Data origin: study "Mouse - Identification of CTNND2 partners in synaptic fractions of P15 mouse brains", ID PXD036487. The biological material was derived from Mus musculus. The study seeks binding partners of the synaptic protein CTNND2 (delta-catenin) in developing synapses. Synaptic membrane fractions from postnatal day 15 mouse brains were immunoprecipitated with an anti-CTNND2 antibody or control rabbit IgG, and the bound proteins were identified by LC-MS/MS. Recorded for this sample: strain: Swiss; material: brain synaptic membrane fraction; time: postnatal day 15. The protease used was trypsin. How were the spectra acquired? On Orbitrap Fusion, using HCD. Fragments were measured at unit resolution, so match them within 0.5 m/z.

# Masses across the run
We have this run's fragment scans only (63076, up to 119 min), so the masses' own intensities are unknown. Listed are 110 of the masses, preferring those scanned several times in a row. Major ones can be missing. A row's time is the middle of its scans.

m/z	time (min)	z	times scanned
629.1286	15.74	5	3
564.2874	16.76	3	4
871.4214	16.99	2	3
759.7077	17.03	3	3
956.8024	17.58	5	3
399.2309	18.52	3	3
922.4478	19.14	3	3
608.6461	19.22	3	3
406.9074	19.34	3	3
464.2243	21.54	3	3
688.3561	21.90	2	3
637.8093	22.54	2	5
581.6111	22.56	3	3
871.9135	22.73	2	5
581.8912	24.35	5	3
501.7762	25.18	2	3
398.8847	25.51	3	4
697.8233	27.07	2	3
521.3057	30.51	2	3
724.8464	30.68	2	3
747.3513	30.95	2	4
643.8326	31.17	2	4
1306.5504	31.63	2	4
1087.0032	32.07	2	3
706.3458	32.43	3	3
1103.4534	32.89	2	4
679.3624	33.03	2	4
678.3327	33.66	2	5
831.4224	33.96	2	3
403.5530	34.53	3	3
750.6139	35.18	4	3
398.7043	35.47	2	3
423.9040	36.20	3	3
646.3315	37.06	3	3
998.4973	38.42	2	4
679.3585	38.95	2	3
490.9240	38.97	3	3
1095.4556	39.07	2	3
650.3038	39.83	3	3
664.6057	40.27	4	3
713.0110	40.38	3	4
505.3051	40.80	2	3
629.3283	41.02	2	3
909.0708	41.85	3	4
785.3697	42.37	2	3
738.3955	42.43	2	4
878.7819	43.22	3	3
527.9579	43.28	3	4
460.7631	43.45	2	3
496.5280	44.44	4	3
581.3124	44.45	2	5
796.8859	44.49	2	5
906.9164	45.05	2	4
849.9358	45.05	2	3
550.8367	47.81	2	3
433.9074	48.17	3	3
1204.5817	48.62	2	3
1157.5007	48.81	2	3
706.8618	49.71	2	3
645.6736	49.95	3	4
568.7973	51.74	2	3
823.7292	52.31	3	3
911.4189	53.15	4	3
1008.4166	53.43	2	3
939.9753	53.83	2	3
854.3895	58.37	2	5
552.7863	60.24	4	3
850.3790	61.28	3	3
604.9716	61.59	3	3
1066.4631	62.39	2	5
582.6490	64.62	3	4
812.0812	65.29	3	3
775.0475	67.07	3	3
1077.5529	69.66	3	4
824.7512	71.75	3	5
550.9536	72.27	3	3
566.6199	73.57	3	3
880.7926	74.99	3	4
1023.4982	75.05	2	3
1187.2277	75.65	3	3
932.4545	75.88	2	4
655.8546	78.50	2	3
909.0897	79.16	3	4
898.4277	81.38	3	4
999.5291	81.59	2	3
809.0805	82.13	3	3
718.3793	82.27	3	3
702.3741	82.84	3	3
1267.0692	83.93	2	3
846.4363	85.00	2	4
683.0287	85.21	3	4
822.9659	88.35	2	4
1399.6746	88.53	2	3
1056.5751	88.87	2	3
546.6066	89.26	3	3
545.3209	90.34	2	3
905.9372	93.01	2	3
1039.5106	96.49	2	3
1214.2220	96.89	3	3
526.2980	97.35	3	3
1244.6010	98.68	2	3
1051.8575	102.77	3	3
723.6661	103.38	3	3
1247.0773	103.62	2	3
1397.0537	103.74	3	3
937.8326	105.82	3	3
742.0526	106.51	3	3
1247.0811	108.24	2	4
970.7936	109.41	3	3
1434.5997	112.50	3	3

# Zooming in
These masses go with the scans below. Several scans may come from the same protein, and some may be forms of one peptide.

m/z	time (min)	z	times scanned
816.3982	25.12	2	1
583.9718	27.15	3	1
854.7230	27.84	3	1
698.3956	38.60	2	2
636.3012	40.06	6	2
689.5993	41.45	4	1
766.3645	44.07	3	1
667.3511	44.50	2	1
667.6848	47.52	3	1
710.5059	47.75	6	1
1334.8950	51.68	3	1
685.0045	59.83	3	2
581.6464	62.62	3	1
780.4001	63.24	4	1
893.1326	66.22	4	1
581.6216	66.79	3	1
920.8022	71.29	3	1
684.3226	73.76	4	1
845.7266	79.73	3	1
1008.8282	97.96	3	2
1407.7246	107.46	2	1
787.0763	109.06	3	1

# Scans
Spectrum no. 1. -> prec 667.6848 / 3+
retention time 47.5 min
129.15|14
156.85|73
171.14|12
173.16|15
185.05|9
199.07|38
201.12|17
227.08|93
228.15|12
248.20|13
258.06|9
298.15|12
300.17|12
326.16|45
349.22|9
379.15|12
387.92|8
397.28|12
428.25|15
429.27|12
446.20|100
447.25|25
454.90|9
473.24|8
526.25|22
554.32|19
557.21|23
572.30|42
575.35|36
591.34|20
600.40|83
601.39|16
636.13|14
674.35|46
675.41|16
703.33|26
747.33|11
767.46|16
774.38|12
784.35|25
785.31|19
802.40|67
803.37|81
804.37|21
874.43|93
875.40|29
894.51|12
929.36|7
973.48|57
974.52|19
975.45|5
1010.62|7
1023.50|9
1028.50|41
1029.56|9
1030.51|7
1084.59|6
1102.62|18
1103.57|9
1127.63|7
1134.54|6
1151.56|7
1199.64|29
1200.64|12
Peak labels: y1-H2O = 129.15, y2 = 248.20, y3 = 349.22, y4-H2O = 428.25, y4 = 446.20, y4 isotope = 447.25, y5-H2O = 557.21, y5 = 575.35, y11 2+ = 600.40, y6 = 674.35, y6 isotope = 675.41, b7 = 703.33, a8 = 774.38, b8-H2O or y15-H2O 2+ = 784.35, b8 = 802.40, y7 = 803.37, y7 isotope = 804.37, y8 = 874.43, y8 isotope = 875.40, y9 = 973.48, y9 isotope = 974.52, b10-H2O = 1010.62, b10 = 1028.50, b10 isotope = 1029.56, y10-H2O = 1084.59, y10 = 1102.62, y10 isotope = 1103.57, b11 = 1127.63, y11 = 1199.64, y11 isotope = 1200.64
Ranking:
#1 TEKGLSSVPEVAEVEPTTK [0.99]
Protein: Microtubule-associated protein 2 (Map2, P20357)

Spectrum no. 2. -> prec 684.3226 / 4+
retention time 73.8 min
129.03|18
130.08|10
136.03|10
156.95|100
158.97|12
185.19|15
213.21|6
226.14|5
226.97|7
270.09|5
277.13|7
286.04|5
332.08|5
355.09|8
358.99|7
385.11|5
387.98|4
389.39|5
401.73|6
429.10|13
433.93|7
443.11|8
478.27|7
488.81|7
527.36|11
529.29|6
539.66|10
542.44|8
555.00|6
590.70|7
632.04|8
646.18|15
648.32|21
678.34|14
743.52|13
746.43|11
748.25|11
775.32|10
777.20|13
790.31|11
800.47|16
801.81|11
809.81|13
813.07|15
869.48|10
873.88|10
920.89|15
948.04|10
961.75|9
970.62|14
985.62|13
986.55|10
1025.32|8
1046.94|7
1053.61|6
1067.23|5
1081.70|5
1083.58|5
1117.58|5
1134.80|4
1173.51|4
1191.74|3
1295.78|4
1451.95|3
Peak labels: imm Y = 136.03, y1-H2O = 156.95, y6 2+ = 385.11, y7 2+ = 478.27, y8 2+ or y13 3+ = 542.44, y10 2+ = 648.32, b7-NH3 = 748.25, y13 2+ = 813.07, y14 2+ = 869.48, y16 2+ = 985.62, y17 2+ = 1067.23, y8 = 1083.58, y18 2+ = 1117.58, y10 = 1295.78
Ranking:
#1 ASIDNTYTMLVDDPDKWKDYTSR [0.90]
Protein: Nesprin-1 (Syne1, Q6ZWR6)

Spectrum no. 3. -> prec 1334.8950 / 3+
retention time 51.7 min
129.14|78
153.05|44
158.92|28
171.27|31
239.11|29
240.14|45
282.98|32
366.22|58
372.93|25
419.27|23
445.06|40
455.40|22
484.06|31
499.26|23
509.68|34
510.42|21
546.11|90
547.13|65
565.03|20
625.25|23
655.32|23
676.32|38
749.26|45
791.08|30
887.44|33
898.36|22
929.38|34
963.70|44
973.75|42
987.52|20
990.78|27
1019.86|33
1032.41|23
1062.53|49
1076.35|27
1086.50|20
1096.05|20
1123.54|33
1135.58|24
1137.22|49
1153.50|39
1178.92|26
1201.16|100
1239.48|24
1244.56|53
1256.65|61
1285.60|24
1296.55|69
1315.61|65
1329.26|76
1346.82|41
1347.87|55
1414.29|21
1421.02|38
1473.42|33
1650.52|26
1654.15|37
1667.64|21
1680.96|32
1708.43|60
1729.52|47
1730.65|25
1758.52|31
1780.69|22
Peak labels: y1-H2O = 129.14, b5 = 445.06, b6 = 546.11, b7-H2O = 625.25, y7 = 898.36, b20-H2O 2+ = 1062.53, b11 = 1076.35, y28-H2O 3+ = 1096.05, b22 2+ = 1135.58, y20 2+ = 1137.22, y30 3+ = 1153.50, b23 2+ = 1178.92, y21 2+ = 1201.16, b12 = 1239.48, y35 3+ = 1296.55, prec-H2O 3+ = 1329.26, y23 2+ = 1346.82, b27 2+ = 1414.29, y29 2+ = 1680.96, y30 2+ = 1729.52
Ranking:
#1 DSGGKTPGDFNYAYQ(deam)KPENAAGSPDEEDYDYESQEK [0.30]
#2 DSGGKTPGDFNYAYQKPENAAGSPDEEDYDYESQEK with an M+1 precursor [0.30]
#3 DSGGKTPGDFNYAYQKPEN(deam)AAGSPDEEDYDYESQEK [0.15]
Protein: Microtubule-associated protein 1B (Map1b, P14873), if the peptide is right

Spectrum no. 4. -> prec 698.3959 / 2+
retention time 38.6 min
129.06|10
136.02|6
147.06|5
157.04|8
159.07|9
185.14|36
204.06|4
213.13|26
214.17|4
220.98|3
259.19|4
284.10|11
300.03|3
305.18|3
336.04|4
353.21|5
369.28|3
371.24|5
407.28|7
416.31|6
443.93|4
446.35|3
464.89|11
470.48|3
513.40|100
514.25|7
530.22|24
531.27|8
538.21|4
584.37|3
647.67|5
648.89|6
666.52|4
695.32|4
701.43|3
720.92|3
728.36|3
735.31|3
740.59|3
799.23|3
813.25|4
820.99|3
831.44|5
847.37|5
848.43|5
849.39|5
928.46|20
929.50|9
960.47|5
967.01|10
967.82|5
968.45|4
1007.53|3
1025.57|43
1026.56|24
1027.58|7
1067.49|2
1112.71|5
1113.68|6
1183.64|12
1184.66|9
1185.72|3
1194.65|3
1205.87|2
Peak labels: y1-H2O = 129.06, y1 = 147.06, a2 = 185.14, b2 = 213.13, b3 = 284.10, y3 = 305.18, b4-H2O = 353.21, b4 = 371.24, y9 2+ = 464.89, y10 2+ = 513.40, y5 = 530.22, y5 isotope = 531.27, b8-H2O = 735.31, y8 = 831.44, b9-H2O = 848.43, y9 = 928.46, y9 isotope = 929.50, y10-H2O = 1007.53, y10 = 1025.57, y10 isotope = 1026.56, y12 = 1183.64, y12 isotope = 1184.66
Ranking:
#1 IVASPPSTLPQGTK [0.99]
Protein: Cortactin-binding protein 2 (Cttnbp2, B9EJA2)

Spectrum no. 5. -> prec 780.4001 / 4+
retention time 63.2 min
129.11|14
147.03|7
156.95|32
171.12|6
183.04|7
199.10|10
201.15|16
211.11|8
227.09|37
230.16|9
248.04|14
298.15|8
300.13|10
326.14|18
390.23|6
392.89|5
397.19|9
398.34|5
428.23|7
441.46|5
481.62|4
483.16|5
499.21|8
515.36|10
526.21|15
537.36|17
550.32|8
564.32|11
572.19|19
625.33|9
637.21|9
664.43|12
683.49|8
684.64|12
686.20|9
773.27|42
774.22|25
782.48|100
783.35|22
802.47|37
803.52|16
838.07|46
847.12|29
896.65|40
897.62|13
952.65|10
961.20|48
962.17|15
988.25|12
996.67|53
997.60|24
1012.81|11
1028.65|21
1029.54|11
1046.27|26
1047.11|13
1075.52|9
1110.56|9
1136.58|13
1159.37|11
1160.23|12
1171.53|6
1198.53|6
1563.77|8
Compared with scan 1, the neutral mass is about 1117.54 Da heavier. Shared peaks include scan 1's b8, b10 and y2. Shifted by that mass, divided by the ion's charge: scan 1's y4 to 1563.77 (y15 here), y11 2+ to 1159.37 (y22 2+ here).
Peak labels: y1-H2O = 129.11, y1 = 147.03, y2-H2O = 230.16, y2 = 248.04, y4 = 390.23, y5 = 537.36, b11 2+ = 564.32, b13 2+ = 664.43, y13 2+ = 683.49, y22 3+ = 773.27, y15 2+ = 782.48, b8 = 802.47, b8 isotope = 803.52, y16-H2O 2+ = 838.07, y16 2+ = 847.12, y17 2+ = 896.65, y18 2+ = 961.20, y19 2+ = 996.67, b10 = 1028.65, b10 isotope = 1029.54, y20 2+ = 1046.27, y21 2+ or b11-NH3 = 1110.56, y11 = 1136.58, y22 2+ = 1159.37, b12 = 1198.53, y15 = 1563.77
Ranking:
#1 TEKGLSSVPEVAEVEPTTKADQGLDFAATK [0.90]
Protein: Microtubule-associated protein 2 (Map2, P20357)

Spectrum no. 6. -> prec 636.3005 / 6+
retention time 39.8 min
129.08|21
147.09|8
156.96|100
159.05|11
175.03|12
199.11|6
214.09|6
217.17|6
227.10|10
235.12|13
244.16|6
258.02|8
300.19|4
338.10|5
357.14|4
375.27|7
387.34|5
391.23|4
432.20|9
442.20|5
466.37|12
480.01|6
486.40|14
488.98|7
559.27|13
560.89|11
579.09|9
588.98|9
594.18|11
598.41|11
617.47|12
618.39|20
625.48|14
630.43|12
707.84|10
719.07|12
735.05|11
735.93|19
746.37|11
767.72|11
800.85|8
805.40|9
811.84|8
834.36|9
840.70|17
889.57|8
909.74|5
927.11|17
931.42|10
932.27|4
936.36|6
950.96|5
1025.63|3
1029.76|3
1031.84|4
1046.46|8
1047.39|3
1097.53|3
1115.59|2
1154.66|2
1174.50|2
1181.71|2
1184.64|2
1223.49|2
Peak labels: y1-H2O = 156.96, imm W = 159.05, y1 = 175.03, b2-H2O = 227.10, y2-H2O = 244.16, y3-H2O = 357.14, y3 = 375.27, y4 = 432.20, y10 2+ = 466.37, b6 = 598.41, y6 = 618.39, y22 3+ or b7 = 735.05, y8 = 746.37, y24 3+ = 811.84, y18 2+ = 927.11, y10 = 931.42, y10 isotope = 932.27, b20 2+ = 1029.76, y11 = 1046.46, y11 isotope = 1047.39, y12 = 1174.50
Ranking:
#1 DEGKAPHWTSASLTEAAAHPHSPEMKDQGGAGEGLSR [0.90]
Protein: Microtubule-associated protein 2 (Map2, P20357)

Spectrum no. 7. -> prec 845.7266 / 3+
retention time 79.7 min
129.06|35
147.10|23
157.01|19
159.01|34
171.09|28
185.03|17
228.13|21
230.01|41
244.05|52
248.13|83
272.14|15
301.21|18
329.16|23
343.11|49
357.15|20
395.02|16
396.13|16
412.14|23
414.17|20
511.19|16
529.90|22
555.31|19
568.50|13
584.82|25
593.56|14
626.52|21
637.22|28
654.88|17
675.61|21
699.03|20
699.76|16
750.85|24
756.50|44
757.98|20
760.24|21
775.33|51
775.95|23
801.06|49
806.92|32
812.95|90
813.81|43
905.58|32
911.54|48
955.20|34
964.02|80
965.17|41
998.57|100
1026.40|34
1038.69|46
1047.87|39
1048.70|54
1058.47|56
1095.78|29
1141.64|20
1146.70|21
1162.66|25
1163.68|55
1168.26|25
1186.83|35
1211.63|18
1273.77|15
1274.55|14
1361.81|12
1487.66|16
Peak labels: y1-H2O = 129.06, y1 = 147.10, b2 = 171.09, b3 = 228.13, y2 = 248.13, b4 = 343.11, a5 = 414.17, b6-H3PO4 = 511.19, y9 2+ = 529.90, b13-H3PO4 2+ = 626.52, y11 2+ or y17-H2O 3+ = 637.22, b13 2+ = 675.61, y14 2+ = 801.06, y8 = 911.54, y17 2+ = 964.02, y18-H3PO4 2+ = 998.57, y18 2+ = 1047.87, y9 = 1058.47, b21-H3PO4 2+ = 1095.78, y22-H3PO4 2+ = 1162.66, b11 = 1163.68, y10 = 1186.83, y22 2+ = 1211.63, y11 = 1273.77, y13 = 1487.66
Ranking:
#1 LGGDVS(ph)PTQIDVSQFGSFKEDTK [0.95]
Protein: Microtubule-associated protein 1B (Map1b, P14873)

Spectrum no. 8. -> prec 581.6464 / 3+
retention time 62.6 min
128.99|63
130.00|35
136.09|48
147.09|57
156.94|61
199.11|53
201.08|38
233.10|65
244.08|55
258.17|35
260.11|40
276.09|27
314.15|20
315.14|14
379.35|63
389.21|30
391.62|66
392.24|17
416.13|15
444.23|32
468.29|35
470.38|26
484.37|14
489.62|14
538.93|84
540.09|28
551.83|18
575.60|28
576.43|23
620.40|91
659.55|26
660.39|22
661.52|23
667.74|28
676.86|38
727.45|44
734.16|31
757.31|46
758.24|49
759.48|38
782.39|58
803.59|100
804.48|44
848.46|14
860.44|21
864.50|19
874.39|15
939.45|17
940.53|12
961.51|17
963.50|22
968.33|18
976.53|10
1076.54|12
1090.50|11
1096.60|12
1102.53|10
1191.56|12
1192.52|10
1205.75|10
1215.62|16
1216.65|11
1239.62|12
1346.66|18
Peak labels: y1-H2O = 128.99, imm Y = 136.09, y1 = 147.09, y2 = 260.11, b9 2+ = 538.93, prec-H2O 3+ = 575.60, b10 2+ = 620.40, b11 2+ = 676.86, y6 = 782.39, y13 2+ = 803.59, b7 = 848.46, b8 = 961.51, b9 = 1076.54, b10 = 1239.62
Ranking:
#1 HPSREQLIDYLMLK [0.99]
Protein: Erbin (Erbin, Q80TH2)

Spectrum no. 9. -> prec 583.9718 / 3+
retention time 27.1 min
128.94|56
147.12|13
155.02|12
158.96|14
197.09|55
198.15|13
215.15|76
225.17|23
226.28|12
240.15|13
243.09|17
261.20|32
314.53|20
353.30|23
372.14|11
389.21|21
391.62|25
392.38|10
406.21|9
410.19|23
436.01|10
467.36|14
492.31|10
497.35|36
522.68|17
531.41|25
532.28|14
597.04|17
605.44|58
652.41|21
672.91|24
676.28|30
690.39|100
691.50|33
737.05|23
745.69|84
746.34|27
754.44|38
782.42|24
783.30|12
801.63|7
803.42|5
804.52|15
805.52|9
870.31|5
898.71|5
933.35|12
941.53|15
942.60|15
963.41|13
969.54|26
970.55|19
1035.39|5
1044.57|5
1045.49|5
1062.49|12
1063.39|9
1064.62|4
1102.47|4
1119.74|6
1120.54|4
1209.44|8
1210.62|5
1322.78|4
Peak labels: y1-H2O = 128.94, y1 = 147.12, a2 = 215.15, b2-H2O = 225.17, b2 = 243.09, y2 = 261.20, b3-H2O = 353.30, y3-NH3 = 372.14, y3 = 389.21, b4-H2O = 410.19, y8 2+ = 467.36, b13 3+ = 497.35, y10 2+ = 605.44, y6 = 676.28, y12 2+ = 690.39, b13 2+ = 745.69, y13 2+ = 754.44, y7 = 804.52, y7 isotope = 805.52, y8 = 933.35, y9-H2O = 1044.57, y9-NH3 = 1045.49, y9 = 1062.49, y9 isotope = 1063.39, y10 = 1209.44, y10 isotope = 1210.62, y11 = 1322.78
Ranking:
#1 EIQGLFEEKTADKNK [0.99]
Protein: Microtubule-associated protein 2 (Map2, P20357)

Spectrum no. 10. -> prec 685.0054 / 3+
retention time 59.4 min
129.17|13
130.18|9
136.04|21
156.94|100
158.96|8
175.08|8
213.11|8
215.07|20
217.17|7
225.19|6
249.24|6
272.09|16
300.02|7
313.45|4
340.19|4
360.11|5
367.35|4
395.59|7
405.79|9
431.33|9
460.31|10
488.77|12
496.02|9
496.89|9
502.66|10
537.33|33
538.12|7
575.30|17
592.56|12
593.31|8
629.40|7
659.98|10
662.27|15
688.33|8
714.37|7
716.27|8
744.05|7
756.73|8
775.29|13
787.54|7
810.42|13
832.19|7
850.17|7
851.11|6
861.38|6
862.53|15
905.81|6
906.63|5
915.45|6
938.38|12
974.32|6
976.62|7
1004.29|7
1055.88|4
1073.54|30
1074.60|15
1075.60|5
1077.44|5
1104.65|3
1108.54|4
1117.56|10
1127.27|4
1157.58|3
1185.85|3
Peak labels: imm Y = 136.04, y1-H2O = 156.94, y1 = 175.08, a2 = 215.07, b2-H2O = 225.19, y3 = 431.33, y7 2+ = 460.31, y8 2+ = 488.77, y9 2+ = 537.33, y14 3+ = 575.30, y10-H2O 2+ = 592.56, y12 2+ = 756.73, y14 2+ = 862.53, y8 = 976.62, y9 = 1073.54, y9 isotope = 1074.60, b9 = 1077.44
Ranking:
#1 ELSPDFYQPGPDYIKQR [0.99]
Protein: Junctophilin-1 (Jph1, Q9ET80)

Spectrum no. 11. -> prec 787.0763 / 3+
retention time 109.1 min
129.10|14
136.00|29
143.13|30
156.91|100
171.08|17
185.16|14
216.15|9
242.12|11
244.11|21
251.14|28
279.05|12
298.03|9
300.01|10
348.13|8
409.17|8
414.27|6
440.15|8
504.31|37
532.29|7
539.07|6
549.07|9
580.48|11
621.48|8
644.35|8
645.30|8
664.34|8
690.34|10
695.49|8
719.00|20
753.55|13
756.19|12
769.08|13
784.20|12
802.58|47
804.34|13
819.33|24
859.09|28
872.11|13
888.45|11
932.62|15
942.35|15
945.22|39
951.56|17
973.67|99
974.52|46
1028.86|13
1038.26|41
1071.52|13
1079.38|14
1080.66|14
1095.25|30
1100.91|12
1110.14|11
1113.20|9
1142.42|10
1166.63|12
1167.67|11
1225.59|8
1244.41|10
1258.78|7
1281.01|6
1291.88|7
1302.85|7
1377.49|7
Peak labels: y1-H2O = 129.10, imm Y = 136.00, a2 or b3 2+ = 143.13, b2 = 171.08, y2-H2O = 242.12, b4 = 414.27, b8 = 756.19, y13 2+ = 802.58, b15 2+ = 804.34, y14 2+ = 859.09, b17 2+ = 942.35, y16 2+ = 945.22, y17 2+ = 973.67, y18 2+ = 1038.26, y19 2+ = 1095.25
Ranking:
#1 GINEGGDLPEELLRNLYESIK [0.99]
Protein: Cytohesin-3 (Cyth3, O08967)

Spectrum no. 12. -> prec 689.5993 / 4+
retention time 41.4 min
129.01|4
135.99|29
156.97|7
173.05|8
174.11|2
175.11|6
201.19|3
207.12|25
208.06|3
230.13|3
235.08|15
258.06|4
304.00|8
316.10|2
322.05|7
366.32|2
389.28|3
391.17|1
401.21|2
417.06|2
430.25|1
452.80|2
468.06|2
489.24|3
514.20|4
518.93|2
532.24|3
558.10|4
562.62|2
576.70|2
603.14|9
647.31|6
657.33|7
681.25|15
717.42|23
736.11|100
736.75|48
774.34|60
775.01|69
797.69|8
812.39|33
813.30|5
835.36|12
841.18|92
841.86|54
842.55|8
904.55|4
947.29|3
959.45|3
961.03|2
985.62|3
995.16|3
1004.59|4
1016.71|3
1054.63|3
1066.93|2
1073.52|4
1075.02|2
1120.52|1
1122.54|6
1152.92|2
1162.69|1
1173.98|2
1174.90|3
Peak labels: imm Y = 135.99, y1-H2O = 156.97, y1 = 175.11, y3 2+ = 201.19, a2 = 207.12, b2 = 235.08, b3 = 322.05, y3 = 401.21, y4 = 514.20, y19 3+ = 717.42, y20 3+ = 736.11, y21 3+ = 774.34, y14 2+ = 797.69, y22 3+ = 812.39, y23 3+ = 841.18, b16-H2O 2+ = 842.55, y9 = 1054.63, y19 2+ = 1075.02
Ranking:
#1 AYSIDGPNTSRPQSARPSINEIPER [0.90]
Protein: Erbin (Erbin, Q80TH2)

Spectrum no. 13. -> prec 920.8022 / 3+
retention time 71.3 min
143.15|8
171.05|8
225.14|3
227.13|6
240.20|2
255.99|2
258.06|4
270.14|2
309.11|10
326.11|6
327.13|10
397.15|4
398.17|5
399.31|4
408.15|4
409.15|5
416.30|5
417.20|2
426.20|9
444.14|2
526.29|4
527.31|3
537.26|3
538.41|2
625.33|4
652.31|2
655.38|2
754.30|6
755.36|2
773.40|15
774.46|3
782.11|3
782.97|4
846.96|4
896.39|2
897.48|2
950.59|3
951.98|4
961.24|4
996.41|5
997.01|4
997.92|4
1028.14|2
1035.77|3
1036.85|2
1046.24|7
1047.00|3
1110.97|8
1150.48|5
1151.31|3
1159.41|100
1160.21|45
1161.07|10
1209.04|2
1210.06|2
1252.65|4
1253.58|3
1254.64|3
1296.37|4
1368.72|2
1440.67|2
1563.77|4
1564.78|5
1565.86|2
Relative to scan 5, this peptide measures about 358.19 Da lighter. The peaks in common include that scan's y5, y15, y16 2+, y19 2+ and y22 2+.
Peak labels: a2 = 143.15, b2 = 171.05, b3 = 258.06, b4-H2O or y6 2+ = 327.13, a5 = 416.30, b5-H2O = 426.20, y5 = 537.26, y22 3+ or y15-H2O 2+ = 773.40, y16 2+ = 846.96, y9 = 950.59, y18-H2O 2+ = 951.98, y19 2+ = 996.41, y22 2+ = 1159.41, y15 = 1563.77
Ranking:
#1 GLSSVPEVAEVEPTTKADQGLDFAATK [0.99]
Protein: Microtubule-associated protein 2 (Map2, P20357)

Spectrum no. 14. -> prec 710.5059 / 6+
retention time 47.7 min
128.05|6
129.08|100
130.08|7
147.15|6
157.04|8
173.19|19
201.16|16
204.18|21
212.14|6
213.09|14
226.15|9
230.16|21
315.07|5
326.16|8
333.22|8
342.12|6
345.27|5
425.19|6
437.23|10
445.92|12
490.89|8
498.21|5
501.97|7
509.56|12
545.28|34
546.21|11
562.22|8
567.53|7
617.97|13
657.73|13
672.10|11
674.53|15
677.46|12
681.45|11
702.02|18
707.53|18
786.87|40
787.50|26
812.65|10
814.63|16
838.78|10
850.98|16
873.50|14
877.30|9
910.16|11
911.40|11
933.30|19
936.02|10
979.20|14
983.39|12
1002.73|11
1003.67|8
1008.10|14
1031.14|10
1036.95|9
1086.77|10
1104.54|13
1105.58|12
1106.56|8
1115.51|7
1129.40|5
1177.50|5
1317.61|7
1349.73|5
Peak labels: y1-H2O = 129.08, y1 = 147.15, a2 = 173.19, b2 = 201.16, y2 = 204.18, y3 = 333.22, y8 2+ = 437.23, b8 2+ = 445.92, y9 2+ = 501.97, y5 = 545.28, y5 isotope = 546.21, y10 2+ = 567.53, y11 2+ = 617.97, y12 2+ = 674.53, prec-H2O 6+ = 707.53, y15 2+ = 850.98, y8 = 873.50, b16 2+ = 910.16, y19 2+ = 1031.14, y10-H2O = 1115.51, b12 = 1317.61, y24 2+ = 1349.73
Ranking:
#1 VTKPDLVHQEAVDKEESYESSGEHESLTMESLKPDEGK [0.99]
Protein: Microtubule-associated protein 2 (Map2, P20357)

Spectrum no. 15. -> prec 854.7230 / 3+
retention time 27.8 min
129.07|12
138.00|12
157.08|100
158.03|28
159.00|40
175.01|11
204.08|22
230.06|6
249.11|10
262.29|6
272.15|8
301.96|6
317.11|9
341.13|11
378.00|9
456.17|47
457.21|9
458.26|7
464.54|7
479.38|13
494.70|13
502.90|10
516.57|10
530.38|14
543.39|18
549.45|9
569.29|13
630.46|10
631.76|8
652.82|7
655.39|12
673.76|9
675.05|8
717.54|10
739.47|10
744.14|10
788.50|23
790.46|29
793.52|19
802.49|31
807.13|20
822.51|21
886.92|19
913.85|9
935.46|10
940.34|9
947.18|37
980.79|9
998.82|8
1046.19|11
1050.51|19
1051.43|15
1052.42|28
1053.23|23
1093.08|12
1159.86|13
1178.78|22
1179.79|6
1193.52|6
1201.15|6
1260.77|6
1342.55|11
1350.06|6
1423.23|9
Peak labels: y1-H2O = 157.08, y1 = 175.01, y2 = 262.29, y5 2+ = 272.15, y4 = 456.17, y4 isotope = 457.21, y5 = 543.39, b11 2+ = 631.76, b13-H2O 2+ = 744.14, a7 = 793.52, b8 = 935.46, b9 = 1050.51, b9 isotope = 1051.43, b20-H2O 2+ = 1093.08
Ranking:
#1 FRFQGNANDPDQNGNNTQSPPSR with an M+1 precursor [0.85]
Protein: Cortactin-binding protein 2 (Cttnbp2, B9EJA2)

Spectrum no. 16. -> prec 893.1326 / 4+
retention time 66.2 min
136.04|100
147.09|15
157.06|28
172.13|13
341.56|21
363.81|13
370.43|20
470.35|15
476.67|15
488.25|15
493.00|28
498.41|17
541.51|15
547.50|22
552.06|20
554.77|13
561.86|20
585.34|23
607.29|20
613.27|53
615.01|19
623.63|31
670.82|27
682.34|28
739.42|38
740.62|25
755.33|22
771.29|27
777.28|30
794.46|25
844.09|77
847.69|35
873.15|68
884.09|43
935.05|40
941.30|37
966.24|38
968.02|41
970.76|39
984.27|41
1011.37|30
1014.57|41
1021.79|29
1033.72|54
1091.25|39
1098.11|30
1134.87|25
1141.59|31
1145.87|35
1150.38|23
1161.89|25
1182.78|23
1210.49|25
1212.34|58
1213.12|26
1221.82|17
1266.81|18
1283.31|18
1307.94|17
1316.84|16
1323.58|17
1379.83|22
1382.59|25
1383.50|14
Peak labels: imm Y = 136.04, y1 = 147.09, b6 2+ = 363.81, a4 = 470.35, b9 2+ = 493.00, b4 = 498.41, a5 = 585.34, y5 = 607.29, b5 = 613.27, b9 = 984.27, y10 = 1210.49, y22 2+ = 1212.34, b24-H2O 2+ = 1266.81, y12 = 1382.59, y12 isotope = 1383.50
Ranking:
#1 RLLDDISNGYDDTEDGGHTLGDCSYSYETTEK [0.90]
Protein: Microtubule-associated protein 1B (Map1b, P14873)

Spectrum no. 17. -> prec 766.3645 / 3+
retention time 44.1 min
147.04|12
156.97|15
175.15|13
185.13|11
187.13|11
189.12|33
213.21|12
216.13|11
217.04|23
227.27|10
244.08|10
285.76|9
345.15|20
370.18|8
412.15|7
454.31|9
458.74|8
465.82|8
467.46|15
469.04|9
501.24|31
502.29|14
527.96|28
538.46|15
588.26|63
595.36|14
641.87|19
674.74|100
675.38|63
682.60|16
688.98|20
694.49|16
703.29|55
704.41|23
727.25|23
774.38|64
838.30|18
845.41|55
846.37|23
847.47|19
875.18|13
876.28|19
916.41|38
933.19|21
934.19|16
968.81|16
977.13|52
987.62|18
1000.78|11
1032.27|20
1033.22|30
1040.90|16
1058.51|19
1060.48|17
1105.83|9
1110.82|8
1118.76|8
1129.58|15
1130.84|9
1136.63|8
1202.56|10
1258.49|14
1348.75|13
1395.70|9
Peak labels: y1 = 175.15, a2 = 189.12, b2 = 217.04, b3 = 345.15, y10 2+ = 458.74, y5 = 501.24, y6 = 588.26, y22 3+ = 694.49, y7 = 703.29, y7 isotope = 704.41, b15 2+ = 727.25, y8 = 774.38, y9 = 845.41, y9 isotope = 846.37, y19 2+ = 876.28, y10 = 916.41, y21 2+ = 977.13, y22 2+ = 1040.90, y12 = 1058.51, y23 2+ = 1105.83, y13 = 1129.58, y14 = 1258.49, y15 = 1395.70
Ranking:
#1 SEQSNGSVLHEAAAAAADSPAGTR [0.99]
Protein: Junctophilin-1 (Jph1, Q9ET80)

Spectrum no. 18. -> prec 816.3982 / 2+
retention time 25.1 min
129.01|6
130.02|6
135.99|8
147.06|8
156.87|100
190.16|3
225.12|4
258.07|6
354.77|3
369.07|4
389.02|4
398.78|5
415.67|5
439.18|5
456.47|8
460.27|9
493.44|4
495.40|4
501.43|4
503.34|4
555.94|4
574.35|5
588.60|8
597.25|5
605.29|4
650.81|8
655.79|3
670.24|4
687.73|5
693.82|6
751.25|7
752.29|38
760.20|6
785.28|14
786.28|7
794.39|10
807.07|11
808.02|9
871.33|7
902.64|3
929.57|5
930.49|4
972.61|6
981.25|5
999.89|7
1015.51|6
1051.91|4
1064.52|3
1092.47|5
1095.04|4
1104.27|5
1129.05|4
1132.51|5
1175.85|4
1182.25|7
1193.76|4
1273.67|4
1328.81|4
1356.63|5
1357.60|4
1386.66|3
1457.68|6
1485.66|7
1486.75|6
Peak labels: y1-H2O = 129.01, imm Y = 135.99, y1 = 147.06, y2-H2O = 258.07, y3 = 439.18, b4 = 460.27, b11-H2O 2+ or b11-NH3 2+ = 588.60, y6 = 760.20, b7 = 785.28, b7 isotope = 786.28, prec-H2O 2+ = 807.07, a10 = 1064.52, b10 = 1092.47, y11 = 1273.67, b12 = 1356.63, b12 isotope = 1357.60, a13 = 1457.68, b13 = 1485.66, b13 isotope = 1486.75
Ranking:
#1 TTRTPEVSGYTYEK [0.99]
Protein: Microtubule-associated protein 1B (Map1b, P14873)

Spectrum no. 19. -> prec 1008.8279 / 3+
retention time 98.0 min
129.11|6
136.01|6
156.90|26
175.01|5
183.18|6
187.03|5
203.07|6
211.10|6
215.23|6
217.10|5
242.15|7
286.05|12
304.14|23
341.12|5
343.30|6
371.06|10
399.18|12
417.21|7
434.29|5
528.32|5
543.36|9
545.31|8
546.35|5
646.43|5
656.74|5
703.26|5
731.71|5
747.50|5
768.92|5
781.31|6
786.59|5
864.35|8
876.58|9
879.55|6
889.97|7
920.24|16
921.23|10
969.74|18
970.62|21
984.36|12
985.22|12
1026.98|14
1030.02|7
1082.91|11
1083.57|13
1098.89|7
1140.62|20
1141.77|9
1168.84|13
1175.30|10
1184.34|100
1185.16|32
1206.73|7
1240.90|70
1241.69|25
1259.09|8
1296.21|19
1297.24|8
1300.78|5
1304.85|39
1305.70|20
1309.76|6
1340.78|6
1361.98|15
Peak labels: y1-H2O = 129.11, a2 = 175.01, b2 = 203.07, y2-H2O = 242.15, b3-H2O = 286.05, b3 = 304.14, b4-H2O = 399.18, b4 = 417.21, b5-NH3 = 528.32, y5 = 543.36, b5 = 545.31, y6 = 646.43, y7 = 747.50, y13 2+ = 768.92, y8 = 876.58, y16 2+ = 920.24, y17 2+ = 969.74, y18 2+ = 1026.98, y19 2+ = 1082.91, y20 2+ = 1140.62, y21-H2O 2+ = 1175.30, y21 2+ = 1184.34, y22 2+ = 1240.90, y23 2+ = 1304.85, b24-H2O 2+ = 1309.76
Ranking:
#1 SDTLQISDLLVSESREEFVETCPGELK [0.99]
Protein: Microtubule-associated protein 2 (Map2, P20357)

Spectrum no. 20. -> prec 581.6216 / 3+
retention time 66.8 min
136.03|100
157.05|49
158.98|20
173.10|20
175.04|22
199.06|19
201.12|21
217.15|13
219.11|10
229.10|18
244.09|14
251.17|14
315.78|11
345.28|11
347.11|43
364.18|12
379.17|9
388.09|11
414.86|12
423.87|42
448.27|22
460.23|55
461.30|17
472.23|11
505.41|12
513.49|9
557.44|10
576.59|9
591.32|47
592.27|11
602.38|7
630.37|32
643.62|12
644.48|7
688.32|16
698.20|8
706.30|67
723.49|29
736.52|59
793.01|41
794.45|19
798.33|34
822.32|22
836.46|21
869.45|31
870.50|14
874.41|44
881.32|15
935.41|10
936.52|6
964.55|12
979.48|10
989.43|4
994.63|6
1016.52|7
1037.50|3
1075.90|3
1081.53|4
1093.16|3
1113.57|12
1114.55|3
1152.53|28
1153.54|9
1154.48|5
Peak labels: imm Y = 136.03, y1-H2O = 157.05, b2 = 158.98, y1 = 175.04, a3 = 244.09, b6 2+ = 315.78, y3 = 347.11, b7 2+ = 364.18, y4 = 460.23, y4 isotope = 461.30, y9 2+ = 557.44, b10 2+ = 576.59, y5 = 591.32, y5 isotope = 592.27, a6 = 602.38, b6 = 630.37, y6-H2O = 688.32, y6 = 706.30, y12 2+ = 736.52, y13 2+ = 793.01, y14 2+ = 836.46, y7 = 869.45, y7 isotope = 870.50, b8 = 874.41, y8 = 1016.52, b9 = 1037.50, y9 = 1113.57, y9 isotope = 1114.55, b10 = 1152.53, b10 isotope = 1153.54
Ranking:
#1 ASISRDPFYDMLATR [0.99]
Protein: Cytohesin-3 (Cyth3, O08967)

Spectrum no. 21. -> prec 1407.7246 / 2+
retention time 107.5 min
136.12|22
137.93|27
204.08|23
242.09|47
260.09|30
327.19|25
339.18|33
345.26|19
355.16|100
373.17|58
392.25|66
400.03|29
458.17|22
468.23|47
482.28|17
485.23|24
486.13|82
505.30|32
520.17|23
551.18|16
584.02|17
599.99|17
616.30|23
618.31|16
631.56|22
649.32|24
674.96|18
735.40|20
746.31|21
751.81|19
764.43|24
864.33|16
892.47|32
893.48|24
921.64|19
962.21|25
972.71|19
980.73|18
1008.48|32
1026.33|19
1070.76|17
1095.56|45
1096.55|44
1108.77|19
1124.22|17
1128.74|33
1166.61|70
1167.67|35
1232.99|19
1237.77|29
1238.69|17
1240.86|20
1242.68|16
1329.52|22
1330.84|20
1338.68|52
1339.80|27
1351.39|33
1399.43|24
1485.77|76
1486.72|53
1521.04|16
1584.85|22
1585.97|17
Peak labels: imm Y = 136.12, b3-H2O = 242.09, b3 = 260.09, a4 = 345.26, b4-H2O = 355.16, b4 = 373.17, y4 = 392.25, b5-H2O = 468.23, b5 = 486.13, y5 = 505.30, y6 = 618.31, b6 = 649.32, b7-H2O = 746.31, b7 = 764.43, b8 = 892.47, y9 = 921.64, y19 2+ = 962.21, y10 = 1008.48, y20 2+ = 1026.33, y11 = 1095.56, y12 = 1166.61, y12 isotope = 1167.67, y13 = 1237.77, y13 isotope = 1238.69, y14 = 1338.68, y14 isotope = 1339.80, y15 = 1485.77, y15 isotope = 1486.72, y16 = 1584.85, y16 isotope = 1585.97
Ranking:
#1 SATLLYDQPLQVFTAASSSSELLSGTK [0.99]
Protein: Erbin (Erbin, Q80TH2)

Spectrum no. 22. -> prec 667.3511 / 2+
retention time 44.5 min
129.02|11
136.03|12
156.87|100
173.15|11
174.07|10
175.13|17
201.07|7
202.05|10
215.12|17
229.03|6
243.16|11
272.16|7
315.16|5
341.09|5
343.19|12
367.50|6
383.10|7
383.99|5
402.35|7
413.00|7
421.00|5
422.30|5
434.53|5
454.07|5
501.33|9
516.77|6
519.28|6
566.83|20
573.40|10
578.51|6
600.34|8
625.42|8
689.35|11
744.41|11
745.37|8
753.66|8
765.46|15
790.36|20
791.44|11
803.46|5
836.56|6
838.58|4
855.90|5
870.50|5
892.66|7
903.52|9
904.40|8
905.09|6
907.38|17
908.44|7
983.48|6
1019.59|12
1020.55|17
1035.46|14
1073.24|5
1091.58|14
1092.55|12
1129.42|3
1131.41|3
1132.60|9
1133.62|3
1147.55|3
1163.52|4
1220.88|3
Peak labels: y1 = 175.13, a2 = 215.12, b2 = 243.16, y4-H2O = 501.33, y4 = 519.28, y6 = 689.35, y7 = 790.36, y7 isotope = 791.44, y8 = 903.52, y10 = 1091.58, y10 isotope = 1092.55
Ranking:
#1 LESTLTGLEQSR [0.99]
Protein: Nesprin-1 (Syne1, Q6ZWR6)

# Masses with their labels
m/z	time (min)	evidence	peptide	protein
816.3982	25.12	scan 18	TTRTPEVSGYTYEK	Map1b
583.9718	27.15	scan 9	EIQGLFEEKTADKNK	Map2
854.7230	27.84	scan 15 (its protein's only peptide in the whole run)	FRFQGNANDPDQNGNNTQSPPSR with an M+1 precursor	Cttnbp2 (rests on one peptide)
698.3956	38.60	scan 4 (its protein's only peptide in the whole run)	IVASPPSTLPQGTK	Cttnbp2 (rests on one peptide)
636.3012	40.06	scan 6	DEGKAPHWTSASLTEAAAHPHSPEMKDQGGAGEGLSR	Map2
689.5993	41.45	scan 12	AYSIDGPNTSRPQSARPSINEIPER	Erbin
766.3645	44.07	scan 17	SEQSNGSVLHEAAAAAADSPAGTR	Jph1
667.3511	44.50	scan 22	LESTLTGLEQSR	Syne1
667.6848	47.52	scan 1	TEKGLSSVPEVAEVEPTTK	Map2
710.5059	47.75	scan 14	VTKPDLVHQEAVDKEESYESSGEHESLTMESLKPDEGK	Map2
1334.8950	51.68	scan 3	DSGGKTPGDFNYAYQ(deam)KPENAAGSPDEEDYDYESQEK (only a guess)	Map1b, if the peptide is right
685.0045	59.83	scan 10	ELSPDFYQPGPDYIKQR	Jph1
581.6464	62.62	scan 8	HPSREQLIDYLMLK	Erbin
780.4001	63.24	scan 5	TEKGLSSVPEVAEVEPTTKADQGLDFAATK	Map2
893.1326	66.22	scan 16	RLLDDISNGYDDTEDGGHTLGDCSYSYETTEK	Map1b
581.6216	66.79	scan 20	ASISRDPFYDMLATR	Cyth3
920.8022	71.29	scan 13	GLSSVPEVAEVEPTTKADQGLDFAATK	Map2
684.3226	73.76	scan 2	ASIDNTYTMLVDDPDKWKDYTSR	Syne1
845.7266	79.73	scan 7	LGGDVS(ph)PTQIDVSQFGSFKEDTK	Map1b
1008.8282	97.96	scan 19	SDTLQISDLLVSESREEFVETCPGELK	Map2
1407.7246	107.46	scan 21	SATLLYDQPLQVFTAASSSSELLSGTK	Erbin
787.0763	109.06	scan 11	GINEGGDLPEELLRNLYESIK	Cyth3

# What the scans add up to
- Scans 1, 5, 6, 9, 13, 14 and 19: 7 peptides of Microtubule-associated protein 2 (Map2, P20357). These scans cover residues 7-43, 530-544, 1017-1046, 1120-1157 and 1258-1284 of its 1828 residues.
- Scans 2 and 22: 2 peptides of Nesprin-1 (Syne1, Q6ZWR6). These scans cover residues 1110-1132 and 1315-1326 of its 8799 residues.
- Scans 4 and 15: 2 peptides of Cortactin-binding protein 2 (Cttnbp2, B9EJA2). These scans cover residues 447-469 and 573-586 of its 1648 residues.
- Scans 7, 16 and 18: 3 peptides of Microtubule-associated protein 1B (Map1b, P14873). These scans cover residues 1492-1514, 1959-1972 and 1978-2009 of its 2464 residues. Scan 3 may belong here too.
- Scans 8, 12 and 21: 3 peptides of Erbin (Erbin, Q80TH2). These scans cover residues 912-938, 1123-1147 and 1274-1287 of its 1402 residues.
- Scans 10 and 17: 2 peptides of Junctophilin-1 (Jph1, Q9ET80). These scans cover residues 168-191 and 411-427 of its 660 residues.
- Scans 11 and 20: 2 peptides of Cytohesin-3 (Cyth3, O08967). These scans cover residues 224-244 and 377-391 of its 399 residues.